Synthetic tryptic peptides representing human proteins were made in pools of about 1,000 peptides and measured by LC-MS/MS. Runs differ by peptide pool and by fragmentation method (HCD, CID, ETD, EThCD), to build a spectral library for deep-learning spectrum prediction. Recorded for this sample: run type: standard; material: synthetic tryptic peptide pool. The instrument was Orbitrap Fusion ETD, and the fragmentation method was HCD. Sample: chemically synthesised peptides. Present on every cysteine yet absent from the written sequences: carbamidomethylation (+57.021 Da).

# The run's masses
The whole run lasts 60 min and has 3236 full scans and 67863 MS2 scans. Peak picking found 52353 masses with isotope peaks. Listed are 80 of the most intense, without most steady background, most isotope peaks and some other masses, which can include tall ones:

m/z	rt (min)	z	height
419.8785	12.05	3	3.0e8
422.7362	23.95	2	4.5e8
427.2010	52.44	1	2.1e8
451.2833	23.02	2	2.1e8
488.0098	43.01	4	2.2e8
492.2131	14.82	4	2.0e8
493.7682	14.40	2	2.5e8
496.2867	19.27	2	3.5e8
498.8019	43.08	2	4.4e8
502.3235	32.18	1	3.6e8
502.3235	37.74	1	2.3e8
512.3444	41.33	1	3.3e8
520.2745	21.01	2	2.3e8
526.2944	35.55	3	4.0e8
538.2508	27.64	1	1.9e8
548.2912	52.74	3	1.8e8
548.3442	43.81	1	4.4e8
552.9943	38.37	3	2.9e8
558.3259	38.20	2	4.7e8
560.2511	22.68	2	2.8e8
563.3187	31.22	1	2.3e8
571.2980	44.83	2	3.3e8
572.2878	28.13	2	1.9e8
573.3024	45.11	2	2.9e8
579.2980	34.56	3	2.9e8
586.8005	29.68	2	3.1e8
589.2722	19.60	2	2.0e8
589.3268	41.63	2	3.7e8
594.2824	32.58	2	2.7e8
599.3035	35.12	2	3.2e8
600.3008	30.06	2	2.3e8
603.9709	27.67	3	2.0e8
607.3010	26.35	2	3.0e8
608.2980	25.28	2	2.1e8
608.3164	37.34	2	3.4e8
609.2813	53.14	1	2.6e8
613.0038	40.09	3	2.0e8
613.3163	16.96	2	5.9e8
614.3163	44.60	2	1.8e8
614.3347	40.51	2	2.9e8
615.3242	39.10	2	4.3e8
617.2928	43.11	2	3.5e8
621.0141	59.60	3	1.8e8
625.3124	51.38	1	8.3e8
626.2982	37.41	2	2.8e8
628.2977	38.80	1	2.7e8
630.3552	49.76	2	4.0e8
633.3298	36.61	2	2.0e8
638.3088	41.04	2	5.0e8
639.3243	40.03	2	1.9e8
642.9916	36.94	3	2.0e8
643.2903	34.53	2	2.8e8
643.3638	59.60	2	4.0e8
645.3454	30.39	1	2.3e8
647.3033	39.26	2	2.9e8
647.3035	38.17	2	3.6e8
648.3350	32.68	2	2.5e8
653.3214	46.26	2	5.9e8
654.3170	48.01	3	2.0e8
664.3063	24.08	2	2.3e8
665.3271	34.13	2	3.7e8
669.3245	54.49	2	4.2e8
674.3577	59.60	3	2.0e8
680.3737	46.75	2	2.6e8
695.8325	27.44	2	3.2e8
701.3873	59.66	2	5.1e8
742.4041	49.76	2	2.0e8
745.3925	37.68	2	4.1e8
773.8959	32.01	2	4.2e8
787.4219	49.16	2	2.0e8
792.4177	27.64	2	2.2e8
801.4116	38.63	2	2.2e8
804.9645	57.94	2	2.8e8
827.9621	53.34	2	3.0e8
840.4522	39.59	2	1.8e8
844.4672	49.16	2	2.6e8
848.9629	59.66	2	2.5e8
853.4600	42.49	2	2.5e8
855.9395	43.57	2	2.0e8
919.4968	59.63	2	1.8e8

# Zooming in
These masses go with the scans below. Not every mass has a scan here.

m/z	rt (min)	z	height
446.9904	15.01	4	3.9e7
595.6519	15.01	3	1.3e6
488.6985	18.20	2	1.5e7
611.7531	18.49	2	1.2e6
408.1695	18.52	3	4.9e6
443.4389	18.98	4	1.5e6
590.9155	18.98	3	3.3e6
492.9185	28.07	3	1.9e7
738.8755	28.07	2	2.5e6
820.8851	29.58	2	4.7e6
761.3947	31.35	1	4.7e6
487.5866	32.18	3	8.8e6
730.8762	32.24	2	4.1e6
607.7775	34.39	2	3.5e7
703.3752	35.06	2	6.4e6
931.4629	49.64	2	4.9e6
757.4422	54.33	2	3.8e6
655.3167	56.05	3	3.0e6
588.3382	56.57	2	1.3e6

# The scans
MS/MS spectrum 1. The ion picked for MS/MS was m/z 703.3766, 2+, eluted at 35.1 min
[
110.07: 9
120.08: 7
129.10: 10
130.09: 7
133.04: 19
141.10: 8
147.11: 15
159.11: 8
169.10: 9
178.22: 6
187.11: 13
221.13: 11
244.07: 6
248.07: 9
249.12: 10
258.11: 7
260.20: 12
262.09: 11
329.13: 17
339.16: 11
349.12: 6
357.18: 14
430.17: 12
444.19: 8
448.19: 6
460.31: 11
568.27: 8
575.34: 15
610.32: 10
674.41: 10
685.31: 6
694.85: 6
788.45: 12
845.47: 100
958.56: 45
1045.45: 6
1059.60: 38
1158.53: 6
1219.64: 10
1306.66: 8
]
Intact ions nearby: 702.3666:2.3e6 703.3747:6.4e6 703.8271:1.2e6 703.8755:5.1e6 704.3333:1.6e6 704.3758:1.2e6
Match: VSCTIGNVDTVLK
Probability: 90%
Annotated peaks:
129.10 → y(1)-H2O
130.09 → y(1)-NH3
133.04 → imm. C(cam)
147.11 → y(1)
159.11 → a(2)
169.10 → b(2)-H2O
187.11 → b(2)
244.07 → internal CT-H2O
248.07 → internal SC
260.20 → y(2)
262.09 → internal CT
329.13 → b(3)-H2O
349.12 → internal SCT
430.17 → b(4)-H2O
448.19 → b(4)
460.31 → y(4)
575.34 → y(5)
610.32 → y(11)++
674.41 → y(6)
694.85 → precursor-NH3++
788.45 → y(7)
845.47 → y(8)
958.56 → y(9)
1059.60 → y(10)
1219.64 → y(11)
1306.66 → y(12)

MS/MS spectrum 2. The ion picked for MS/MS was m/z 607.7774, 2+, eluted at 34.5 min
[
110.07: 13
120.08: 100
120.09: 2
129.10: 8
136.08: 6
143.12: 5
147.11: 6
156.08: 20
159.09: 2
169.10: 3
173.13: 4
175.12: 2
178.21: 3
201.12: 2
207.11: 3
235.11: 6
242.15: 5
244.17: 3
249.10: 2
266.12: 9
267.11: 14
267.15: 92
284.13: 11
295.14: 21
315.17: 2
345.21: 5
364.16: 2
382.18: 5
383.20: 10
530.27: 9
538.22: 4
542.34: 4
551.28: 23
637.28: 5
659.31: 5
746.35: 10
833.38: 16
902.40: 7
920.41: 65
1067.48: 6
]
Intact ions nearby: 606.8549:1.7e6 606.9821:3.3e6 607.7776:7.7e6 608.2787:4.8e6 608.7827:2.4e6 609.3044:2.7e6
Match: FFSSSEFVQH
Probability: 99%
Annotated peaks:
110.07 → imm. H
120.08 → imm. F
156.08 → y(1)
207.11 → internal FS-CO
235.11 → internal FS
266.12 → y(2)-H2O
267.11 → y(2)-NH3
267.15 → a(2)
284.13 → y(2)
295.14 → b(2)
364.16 → internal SEF
382.18 → b(3)
383.20 → y(3)
530.27 → y(4)
659.31 → y(5)
746.35 → y(6)
833.38 → y(7)
902.40 → y(8)-H2O
920.41 → y(8)
1067.48 → y(9)

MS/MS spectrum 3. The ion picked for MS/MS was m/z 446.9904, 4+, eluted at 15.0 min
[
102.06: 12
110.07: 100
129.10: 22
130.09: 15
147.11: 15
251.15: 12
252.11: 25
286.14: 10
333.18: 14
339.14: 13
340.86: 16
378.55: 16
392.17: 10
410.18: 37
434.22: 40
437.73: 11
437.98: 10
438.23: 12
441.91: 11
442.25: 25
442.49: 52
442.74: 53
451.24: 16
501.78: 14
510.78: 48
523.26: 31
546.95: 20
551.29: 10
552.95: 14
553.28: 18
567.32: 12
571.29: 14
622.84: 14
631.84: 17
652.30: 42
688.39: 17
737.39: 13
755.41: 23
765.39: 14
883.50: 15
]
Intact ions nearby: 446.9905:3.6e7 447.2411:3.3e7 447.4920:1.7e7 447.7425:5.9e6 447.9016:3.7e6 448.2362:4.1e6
Match: HNSALEIHKAIHTGEK
Probability: 99%
Annotated peaks:
102.06 → imm. E
110.07 → imm. H
129.10 → y(1)-H2O
130.09 → y(1)-NH3
147.11 → y(1)
251.15 → internal IH
252.11 → b(2)
286.14 → y(5)++
333.18 → y(3)
339.14 → b(3)
340.86 → y(9)+++
378.55 → y(10)+++
392.17 → b(4)-H2O
410.18 → b(4)
434.22 → y(4)
442.25 → y(8)++
442.49 → precursor-H2O++++
442.74 → precursor-H2O++++ iso1
451.24 → b(12)+++
501.78 → y(9)-H2O++
510.78 → y(9)++
523.26 → b(5)
546.95 → b(15)+++
551.29 → b(10)++
567.32 → y(10)++
571.29 → y(5)
622.84 → y(11)-H2O++
631.84 → y(11)++
652.30 → b(6)
688.39 → y(12)++
737.39 → y(7)-H2O
755.41 → y(7)
765.39 → b(7)
883.50 → y(8)

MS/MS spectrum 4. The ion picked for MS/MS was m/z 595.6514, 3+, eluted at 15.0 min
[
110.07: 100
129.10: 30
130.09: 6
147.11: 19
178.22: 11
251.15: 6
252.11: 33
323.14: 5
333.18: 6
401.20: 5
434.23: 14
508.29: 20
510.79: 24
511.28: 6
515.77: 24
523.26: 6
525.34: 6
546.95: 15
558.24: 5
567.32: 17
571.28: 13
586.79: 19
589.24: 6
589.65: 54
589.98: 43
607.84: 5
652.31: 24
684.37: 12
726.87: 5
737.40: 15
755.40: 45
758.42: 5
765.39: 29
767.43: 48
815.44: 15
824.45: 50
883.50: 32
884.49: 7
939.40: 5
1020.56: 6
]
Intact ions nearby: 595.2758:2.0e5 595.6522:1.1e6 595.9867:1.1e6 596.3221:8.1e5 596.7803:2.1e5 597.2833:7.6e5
Same neutral mass as scan 3, at another charge and at about the same time. Recurring here: that scan's y(1), y(3), y(4), y(5), y(7), y(8), y(9)++ and y(10)++.
Match: HNSALEIHKAIHTGEK
Probability: 99%
Annotated peaks:
110.07 → imm. H
129.10 → y(1)-H2O
130.09 → y(1)-NH3
147.11 → y(1)
251.15 → internal IH
252.11 → b(2)
333.18 → y(3)
401.20 → internal SALE
434.23 → y(4)
508.29 → internal EIHK
510.79 → y(9)++
511.28 → y(9)++ iso1
515.77 → b(9)++
523.26 → b(5)
567.32 → y(10)++
571.28 → y(5)
589.65 → precursor-H2O+++
589.98 → precursor-NH3+++
607.84 → b(11)++
652.31 → b(6)
684.37 → y(6)
726.87 → b(13)++
737.40 → y(7)-H2O
755.40 → y(7)
758.42 → y(14)-H2O++
765.39 → b(7)
767.43 → y(14)++
815.44 → y(15)-H2O++
824.45 → y(15)++
883.50 → y(8)
884.49 → y(8) iso1
1020.56 → y(9)

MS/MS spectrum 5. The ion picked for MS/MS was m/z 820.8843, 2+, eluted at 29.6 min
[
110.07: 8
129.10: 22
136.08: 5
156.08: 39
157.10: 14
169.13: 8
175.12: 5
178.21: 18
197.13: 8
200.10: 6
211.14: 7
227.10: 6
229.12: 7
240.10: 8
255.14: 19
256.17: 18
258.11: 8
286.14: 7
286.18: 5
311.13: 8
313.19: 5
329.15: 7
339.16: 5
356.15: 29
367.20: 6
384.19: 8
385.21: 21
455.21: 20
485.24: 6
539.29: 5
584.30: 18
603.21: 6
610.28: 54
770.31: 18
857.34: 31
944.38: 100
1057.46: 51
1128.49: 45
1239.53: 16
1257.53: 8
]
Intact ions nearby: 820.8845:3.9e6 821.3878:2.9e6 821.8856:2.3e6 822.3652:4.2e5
Match: VGVEQAISSCPEEVH
Probability: 99%
Annotated peaks:
110.07 → imm. H
129.10 → a(2)
156.08 → y(1)
157.10 → b(2)
200.10 → internal QA
227.10 → internal PE
229.12 → internal VE
240.10 → internal EQ-H2O
255.14 → y(2)
256.17 → b(3)
258.11 → internal EQ
286.14 → internal GVE
311.13 → internal EQA-H2O
313.19 → internal QAI
329.15 → internal EQA
356.15 → internal PEE
367.20 → b(4)-H2O
384.19 → y(3)
385.21 → b(4)
455.21 → internal PEEV
584.30 → b(6)
610.28 → y(5)
770.31 → y(6)
857.34 → y(7)
944.38 → y(8)
1057.46 → y(9)

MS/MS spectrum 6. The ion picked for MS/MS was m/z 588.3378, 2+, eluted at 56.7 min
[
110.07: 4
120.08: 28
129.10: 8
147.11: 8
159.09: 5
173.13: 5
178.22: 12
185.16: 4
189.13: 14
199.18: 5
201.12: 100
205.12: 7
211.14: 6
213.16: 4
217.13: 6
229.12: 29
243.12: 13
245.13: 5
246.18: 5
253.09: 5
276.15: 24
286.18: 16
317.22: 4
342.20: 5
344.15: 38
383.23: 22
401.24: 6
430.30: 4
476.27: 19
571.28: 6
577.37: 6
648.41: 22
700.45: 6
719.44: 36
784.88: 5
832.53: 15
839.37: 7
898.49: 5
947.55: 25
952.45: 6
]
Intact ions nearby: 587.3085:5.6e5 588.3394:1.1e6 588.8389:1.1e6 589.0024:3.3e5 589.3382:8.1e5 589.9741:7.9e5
Match: DLDLAAFLAVK
Probability: 99%
Annotated peaks:
120.08 → imm. F
129.10 → y(1)-H2O
147.11 → y(1)
201.12 → a(2)
229.12 → b(2)
246.18 → y(2)
317.22 → y(3)
342.20 → internal LDL
344.15 → b(3)
430.30 → y(4)
577.37 → y(5)
648.41 → y(6)
719.44 → y(7)
832.53 → y(8)
947.55 → y(9)

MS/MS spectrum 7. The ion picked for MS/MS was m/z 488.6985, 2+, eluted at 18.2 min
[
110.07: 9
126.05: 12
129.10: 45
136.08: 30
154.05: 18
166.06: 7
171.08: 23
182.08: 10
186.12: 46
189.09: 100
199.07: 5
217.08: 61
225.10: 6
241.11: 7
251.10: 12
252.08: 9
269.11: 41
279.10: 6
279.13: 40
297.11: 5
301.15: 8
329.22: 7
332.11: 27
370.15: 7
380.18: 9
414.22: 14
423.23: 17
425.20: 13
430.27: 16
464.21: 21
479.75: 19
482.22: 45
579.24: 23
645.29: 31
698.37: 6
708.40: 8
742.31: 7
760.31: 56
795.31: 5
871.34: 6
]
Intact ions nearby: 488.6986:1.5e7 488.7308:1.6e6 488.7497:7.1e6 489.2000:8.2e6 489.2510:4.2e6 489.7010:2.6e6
Match: SEDYGKDY
Probability: 99%
Annotated peaks:
136.08 → imm. Y
182.08 → y(1)
186.12 → internal GK
189.09 → a(2)
199.07 → b(2)-H2O
217.08 → b(2)
279.10 → y(2)-H2O
297.11 → y(2)
301.15 → internal GKD
332.11 → b(3)
425.20 → y(3)
464.21 → y(4)-H2O
482.22 → y(4)
645.29 → y(5)
742.31 → y(6)-H2O
760.31 → y(6)
795.31 → b(7)
871.34 → y(7)-H2O

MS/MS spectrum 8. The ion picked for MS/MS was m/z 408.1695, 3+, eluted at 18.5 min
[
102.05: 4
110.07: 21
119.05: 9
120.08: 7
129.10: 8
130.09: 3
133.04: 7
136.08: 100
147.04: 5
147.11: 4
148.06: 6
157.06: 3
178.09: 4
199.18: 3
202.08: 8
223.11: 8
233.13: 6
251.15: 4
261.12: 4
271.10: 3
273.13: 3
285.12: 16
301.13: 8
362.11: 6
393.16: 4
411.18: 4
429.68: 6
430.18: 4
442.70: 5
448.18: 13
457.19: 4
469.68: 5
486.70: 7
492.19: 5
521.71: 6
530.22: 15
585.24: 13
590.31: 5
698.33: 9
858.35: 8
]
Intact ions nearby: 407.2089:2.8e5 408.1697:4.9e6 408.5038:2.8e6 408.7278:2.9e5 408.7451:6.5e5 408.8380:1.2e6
Match: YSNCLHYHE
Probability: 99%
Annotated peaks:
102.05 → imm. E
110.07 → imm. H
133.04 → imm. C(cam)
136.08 → imm. Y
148.06 → y(1)
202.08 → internal SN
223.11 → a(2)
251.15 → internal LH
273.13 → internal HY-CO
285.12 → y(2)
301.13 → internal HY
362.11 → internal SNC
411.18 → internal CLH
429.68 → y(6)++
430.18 → y(3)-H2O
448.18 → y(3)
486.70 → y(7)++
521.71 → y(8)-NH3++
530.22 → y(8)++
585.24 → y(4)
698.33 → y(5)
858.35 → y(6)

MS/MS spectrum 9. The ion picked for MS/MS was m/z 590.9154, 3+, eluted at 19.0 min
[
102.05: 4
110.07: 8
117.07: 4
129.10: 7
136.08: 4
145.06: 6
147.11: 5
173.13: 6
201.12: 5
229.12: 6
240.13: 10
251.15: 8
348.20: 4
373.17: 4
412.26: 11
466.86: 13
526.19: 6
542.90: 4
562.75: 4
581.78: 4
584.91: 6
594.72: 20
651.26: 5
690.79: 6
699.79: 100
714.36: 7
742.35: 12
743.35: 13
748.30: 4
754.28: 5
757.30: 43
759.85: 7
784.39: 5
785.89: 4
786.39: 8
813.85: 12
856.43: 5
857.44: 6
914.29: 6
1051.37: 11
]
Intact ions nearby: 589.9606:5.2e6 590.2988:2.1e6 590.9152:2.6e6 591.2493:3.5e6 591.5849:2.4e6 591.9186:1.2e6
Match: GSLDPLHHCGTCCEK
Probability: 99%
Annotated peaks:
102.05 → imm. E
110.07 → imm. H
117.07 → a(2)
129.10 → y(1)-H2O
145.06 → b(2)
147.11 → y(1)
173.13 → internal SL-CO
201.12 → internal SL
229.12 → internal LD
240.13 → b(3)-H2O
251.15 → internal LH
348.20 → internal PLH
373.17 → b(4)
526.19 → y(8)++
542.90 → y(13)+++
584.91 → precursor-H2O+++
594.72 → y(9)++
651.26 → y(10)++
690.79 → y(11)-H2O++
699.79 → y(11)++
748.30 → b(13)++
754.28 → y(6)
757.30 → y(12)++
813.85 → y(13)++
1051.37 → y(8)

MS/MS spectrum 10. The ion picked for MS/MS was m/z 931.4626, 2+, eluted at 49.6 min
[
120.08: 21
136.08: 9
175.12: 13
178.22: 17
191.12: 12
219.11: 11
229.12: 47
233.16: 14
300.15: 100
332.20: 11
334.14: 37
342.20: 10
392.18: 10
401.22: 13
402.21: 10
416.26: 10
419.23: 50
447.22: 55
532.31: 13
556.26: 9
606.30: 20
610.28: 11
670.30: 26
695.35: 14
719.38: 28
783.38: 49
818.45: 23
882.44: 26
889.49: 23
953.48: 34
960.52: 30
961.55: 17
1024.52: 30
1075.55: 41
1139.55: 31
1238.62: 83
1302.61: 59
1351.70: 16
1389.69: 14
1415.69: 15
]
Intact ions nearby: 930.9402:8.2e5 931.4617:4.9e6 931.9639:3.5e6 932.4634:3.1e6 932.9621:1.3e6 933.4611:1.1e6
Match: LDAFIYDAAVLNYM[+15.9949]AR
Probability: 99%
Annotated peaks:
120.08 → imm. F
136.08 → imm. Y
175.12 → y(1)
191.12 → internal AF-CO
219.11 → internal AF
229.12 → b(2)
300.15 → b(3)
332.20 → internal AFI
334.14 → internal DAF
392.18 → internal IYD
419.23 → a(4)
447.22 → b(4)
556.26 → y(4)
606.30 → y(5)-CH4SO
670.30 → y(5)
719.38 → y(6)-CH4SO
783.38 → y(6)
818.45 → y(7)-CH4SO
882.44 → y(7)
889.49 → y(8)-CH4SO
953.48 → y(8)
960.52 → y(9)-CH4SO
1024.52 → y(9)
1075.55 → y(10)-CH4SO
1139.55 → y(10)
1238.62 → y(11)-CH4SO
1302.61 → y(11)
1351.70 → y(12)-CH4SO
1415.69 → y(12)

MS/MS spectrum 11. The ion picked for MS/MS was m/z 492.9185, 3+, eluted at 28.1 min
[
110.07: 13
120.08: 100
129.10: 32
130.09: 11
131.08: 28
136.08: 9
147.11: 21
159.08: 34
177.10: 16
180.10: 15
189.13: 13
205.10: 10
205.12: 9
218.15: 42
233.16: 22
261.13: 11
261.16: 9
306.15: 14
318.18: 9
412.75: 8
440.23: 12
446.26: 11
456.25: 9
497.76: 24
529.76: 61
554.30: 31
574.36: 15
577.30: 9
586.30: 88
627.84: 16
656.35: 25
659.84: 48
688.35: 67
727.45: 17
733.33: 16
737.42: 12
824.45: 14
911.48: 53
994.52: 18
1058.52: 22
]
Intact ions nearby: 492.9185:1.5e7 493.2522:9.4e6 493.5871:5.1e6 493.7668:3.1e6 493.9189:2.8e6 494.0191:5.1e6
Match: TGFLM[+15.9949]SSYKVEAK
Probability: 99%
Annotated peaks:
120.08 → imm. F
129.10 → y(1)-H2O
130.09 → y(1)-NH3
131.08 → a(2)
136.08 → imm. Y
147.11 → y(1)
159.08 → b(2)
177.10 → internal GF-CO
205.10 → internal GF
218.15 → y(2)
233.16 → internal FL-CO
261.13 → internal LM[+15.9949]
261.16 → internal FL
306.15 → b(3)
318.18 → internal GFL
440.23 → y(11)+++
446.26 → y(4)
456.25 → y(8)++
497.76 → y(9)-CH4SO++
529.76 → y(9)++
554.30 → y(10)-CH4SO++
574.36 → y(5)
577.30 → y(10)-H2O++
586.30 → y(10)++
627.84 → y(11)-CH4SO++
656.35 → y(12)-CH4SO++
659.84 → y(11)++
688.35 → y(12)++
737.42 → y(6)
824.45 → y(7)
911.48 → y(8)
994.52 → y(9)-CH4SO
1058.52 → y(9)

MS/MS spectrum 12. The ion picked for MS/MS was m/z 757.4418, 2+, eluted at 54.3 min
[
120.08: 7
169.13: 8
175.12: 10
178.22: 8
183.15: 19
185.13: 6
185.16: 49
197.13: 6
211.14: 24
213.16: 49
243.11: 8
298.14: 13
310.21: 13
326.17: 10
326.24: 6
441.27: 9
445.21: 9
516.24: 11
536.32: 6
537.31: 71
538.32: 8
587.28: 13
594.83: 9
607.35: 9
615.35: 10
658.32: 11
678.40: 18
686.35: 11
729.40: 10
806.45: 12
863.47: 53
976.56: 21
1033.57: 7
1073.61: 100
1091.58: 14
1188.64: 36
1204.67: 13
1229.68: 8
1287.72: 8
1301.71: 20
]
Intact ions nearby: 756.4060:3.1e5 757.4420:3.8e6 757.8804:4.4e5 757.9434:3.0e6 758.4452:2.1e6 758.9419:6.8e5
Match: LVIDPLGQAATFLR
Probability: 99%
Annotated peaks:
120.08 → imm. F
175.12 → y(1)
183.15 → internal PL-CO
185.16 → a(2)
211.14 → internal PL
213.16 → b(2)
326.17 → internal IDP
326.24 → b(3)
441.27 → b(4)
536.32 → y(4)
537.31 → y(10)++
538.32 → b(5)
594.83 → y(11)++
607.35 → y(5)
678.40 → y(6)
806.45 → y(7)
863.47 → y(8)
976.56 → y(9)
1073.61 → y(10)
1188.64 → y(11)
1301.71 → y(12)

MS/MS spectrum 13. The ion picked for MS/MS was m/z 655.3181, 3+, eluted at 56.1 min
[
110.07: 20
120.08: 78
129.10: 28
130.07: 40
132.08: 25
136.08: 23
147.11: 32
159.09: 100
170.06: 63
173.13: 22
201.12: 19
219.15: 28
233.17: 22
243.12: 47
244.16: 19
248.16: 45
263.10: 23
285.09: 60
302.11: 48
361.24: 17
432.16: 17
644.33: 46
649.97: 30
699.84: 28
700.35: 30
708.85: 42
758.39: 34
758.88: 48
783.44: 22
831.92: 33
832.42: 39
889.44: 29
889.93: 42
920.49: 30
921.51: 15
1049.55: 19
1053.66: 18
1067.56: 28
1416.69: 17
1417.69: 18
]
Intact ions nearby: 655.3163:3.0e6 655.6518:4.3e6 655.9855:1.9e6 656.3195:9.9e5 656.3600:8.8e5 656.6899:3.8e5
Match: WDFVEGYFHQFFLTK
Probability: 99%
Annotated peaks:
110.07 → imm. H
120.08 → imm. F
129.10 → y(1)-H2O
136.08 → imm. Y
147.11 → y(1)
159.09 → imm. W
248.16 → y(2)
263.10 → internal DF
302.11 → b(2)
361.24 → y(3)
644.33 → y(10)++
699.84 → y(11)-H2O++
700.35 → y(11)-H2O++ iso1
708.85 → y(11)++
758.39 → y(12)++
758.88 → y(12)++ iso1
783.44 → y(6)
831.92 → y(13)++
832.42 → y(13)++ iso1
889.44 → y(14)++
889.93 → y(14)++ iso1
920.49 → y(7)
921.51 → y(7) iso1
1049.55 → y(8)-H2O
1067.56 → y(8)
1416.69 → y(11)
1417.69 → y(11) iso1

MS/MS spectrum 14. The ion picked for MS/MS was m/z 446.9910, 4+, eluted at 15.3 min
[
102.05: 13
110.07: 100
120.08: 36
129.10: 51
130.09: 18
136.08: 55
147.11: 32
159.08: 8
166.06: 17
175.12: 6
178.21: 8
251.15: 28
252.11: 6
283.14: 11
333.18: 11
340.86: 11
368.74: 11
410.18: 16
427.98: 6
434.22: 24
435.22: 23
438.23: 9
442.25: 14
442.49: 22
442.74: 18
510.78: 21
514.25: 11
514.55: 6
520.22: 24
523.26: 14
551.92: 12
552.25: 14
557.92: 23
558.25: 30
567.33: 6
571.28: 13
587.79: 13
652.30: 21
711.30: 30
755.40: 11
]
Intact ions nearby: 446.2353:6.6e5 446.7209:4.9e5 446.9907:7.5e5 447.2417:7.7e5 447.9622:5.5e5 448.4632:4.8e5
Same precursor as scan 3 and at about the same time. The peaks in common include that scan's y(3), y(4), y(5), y(7), y(8)++, y(9)++, y(9)+++ and y(10)++.
Match: HNSALEIHKAIHTGEK
Probability: 99%
Annotated peaks:
102.05 → imm. E
110.07 → imm. H
129.10 → y(1)-H2O
130.09 → y(1)-NH3
147.11 → y(1)
159.08 → internal SA
251.15 → internal IH
252.11 → b(2)
333.18 → y(3)
340.86 → y(9)+++
410.18 → b(4)
434.22 → y(4)
442.25 → y(8)++
442.49 → precursor-H2O++++
442.74 → precursor-NH3++++
510.78 → y(9)++
523.26 → b(5)
567.33 → y(10)++
571.28 → y(5)
652.30 → b(6)
755.40 → y(7)

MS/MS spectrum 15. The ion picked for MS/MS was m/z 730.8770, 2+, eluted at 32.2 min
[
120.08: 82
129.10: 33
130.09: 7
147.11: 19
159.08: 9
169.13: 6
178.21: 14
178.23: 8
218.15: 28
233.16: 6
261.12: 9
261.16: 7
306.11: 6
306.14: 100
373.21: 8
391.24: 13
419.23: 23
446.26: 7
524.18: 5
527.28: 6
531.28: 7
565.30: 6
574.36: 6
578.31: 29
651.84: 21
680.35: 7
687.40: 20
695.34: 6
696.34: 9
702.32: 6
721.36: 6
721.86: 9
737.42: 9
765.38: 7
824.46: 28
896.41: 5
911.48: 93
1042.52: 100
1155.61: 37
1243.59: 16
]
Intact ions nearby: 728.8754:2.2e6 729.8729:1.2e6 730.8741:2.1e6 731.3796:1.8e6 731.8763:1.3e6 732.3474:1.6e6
Against scan 11, this peptide measures about 15.99 Da lighter. The peaks in common include that scan's b(3), y(1), y(2), y(4), y(5), y(6), y(7) and y(8). Moved by the same mass, divided by the ion's charge: that scan's y(9) to 1042.52, y(10)++ to 578.31, y(11)++ to 651.84, y(12)++ to 680.35.
Match: TGFLMSSYKVEAK
Probability: 99%
Annotated peaks:
120.08 → imm. F
129.10 → y(1)-H2O
130.09 → y(1)-NH3
147.11 → y(1)
159.08 → b(2)
218.15 → y(2)
233.16 → internal FL-CO
261.16 → internal FL
306.11 → internal MSS
306.14 → b(3)
391.24 → a(4)
419.23 → b(4)
446.26 → y(4)
574.36 → y(5)
578.31 → y(10)++
651.84 → y(11)++
680.35 → y(12)++
721.86 → precursor-H2O++
737.42 → y(6)
824.46 → y(7)
911.48 → y(8)
1042.52 → y(9)
1155.61 → y(10)
1243.59 → b(11)

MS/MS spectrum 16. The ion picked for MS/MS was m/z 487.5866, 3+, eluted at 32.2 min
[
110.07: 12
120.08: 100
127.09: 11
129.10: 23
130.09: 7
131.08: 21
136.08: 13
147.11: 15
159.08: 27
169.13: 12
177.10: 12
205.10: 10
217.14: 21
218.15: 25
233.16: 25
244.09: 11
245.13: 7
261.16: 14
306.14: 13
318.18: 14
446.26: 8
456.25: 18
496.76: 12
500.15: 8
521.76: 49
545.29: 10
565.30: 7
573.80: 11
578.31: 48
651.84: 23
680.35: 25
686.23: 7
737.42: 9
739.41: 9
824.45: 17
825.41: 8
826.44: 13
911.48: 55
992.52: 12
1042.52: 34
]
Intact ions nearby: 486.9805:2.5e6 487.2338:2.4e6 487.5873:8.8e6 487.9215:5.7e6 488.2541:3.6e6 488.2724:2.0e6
Same neutral mass as scan 15, in a different charge state and at about the same time. The peaks in common include scan 15's y(4), y(6), y(7), y(8), y(9), y(10)++, y(11)++ and y(12)++.
Match: TGFLMSSYKVEAK
Probability: 99%
Annotated peaks:
120.08 → imm. F
129.10 → y(1)-H2O
130.09 → y(1)-NH3
131.08 → a(2)
136.08 → imm. Y
147.11 → y(1)
159.08 → b(2)
177.10 → internal GF-CO
205.10 → internal GF
217.14 → internal LM-CO
218.15 → y(2)
233.16 → internal FL-CO
245.13 → internal LM
261.16 → internal FL
306.14 → b(3)
318.18 → internal GFL
446.26 → y(4)
456.25 → y(8)++
521.76 → y(9)++
578.31 → y(10)++
651.84 → y(11)++
680.35 → y(12)++
737.42 → y(6)
824.45 → y(7)
911.48 → y(8)
1042.52 → y(9)

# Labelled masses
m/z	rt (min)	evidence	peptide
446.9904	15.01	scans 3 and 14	HNSALEIHKAIHTGEK
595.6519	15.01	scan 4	HNSALEIHKAIHTGEK
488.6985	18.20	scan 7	SEDYGKDY
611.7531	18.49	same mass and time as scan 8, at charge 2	YSNCLHYHE
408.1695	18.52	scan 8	YSNCLHYHE
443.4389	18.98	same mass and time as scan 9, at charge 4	GSLDPLHHCGTCCEK
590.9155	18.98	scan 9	GSLDPLHHCGTCCEK
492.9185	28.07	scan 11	TGFLM[+15.9949]SSYKVEAK
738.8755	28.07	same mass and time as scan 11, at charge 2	TGFLM[+15.9949]SSYKVEAK
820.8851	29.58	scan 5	VGVEQAISSCPEEVH
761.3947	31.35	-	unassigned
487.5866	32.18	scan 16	TGFLMSSYKVEAK
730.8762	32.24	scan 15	TGFLMSSYKVEAK
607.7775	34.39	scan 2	FFSSSEFVQH
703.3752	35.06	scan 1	VSCTIGNVDTVLK
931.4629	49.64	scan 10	LDAFIYDAAVLNYM[+15.9949]AR
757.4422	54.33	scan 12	LVIDPLGQAATFLR
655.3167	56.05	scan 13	WDFVEGYFHQFFLTK
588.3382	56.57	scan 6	DLDLAAFLAVK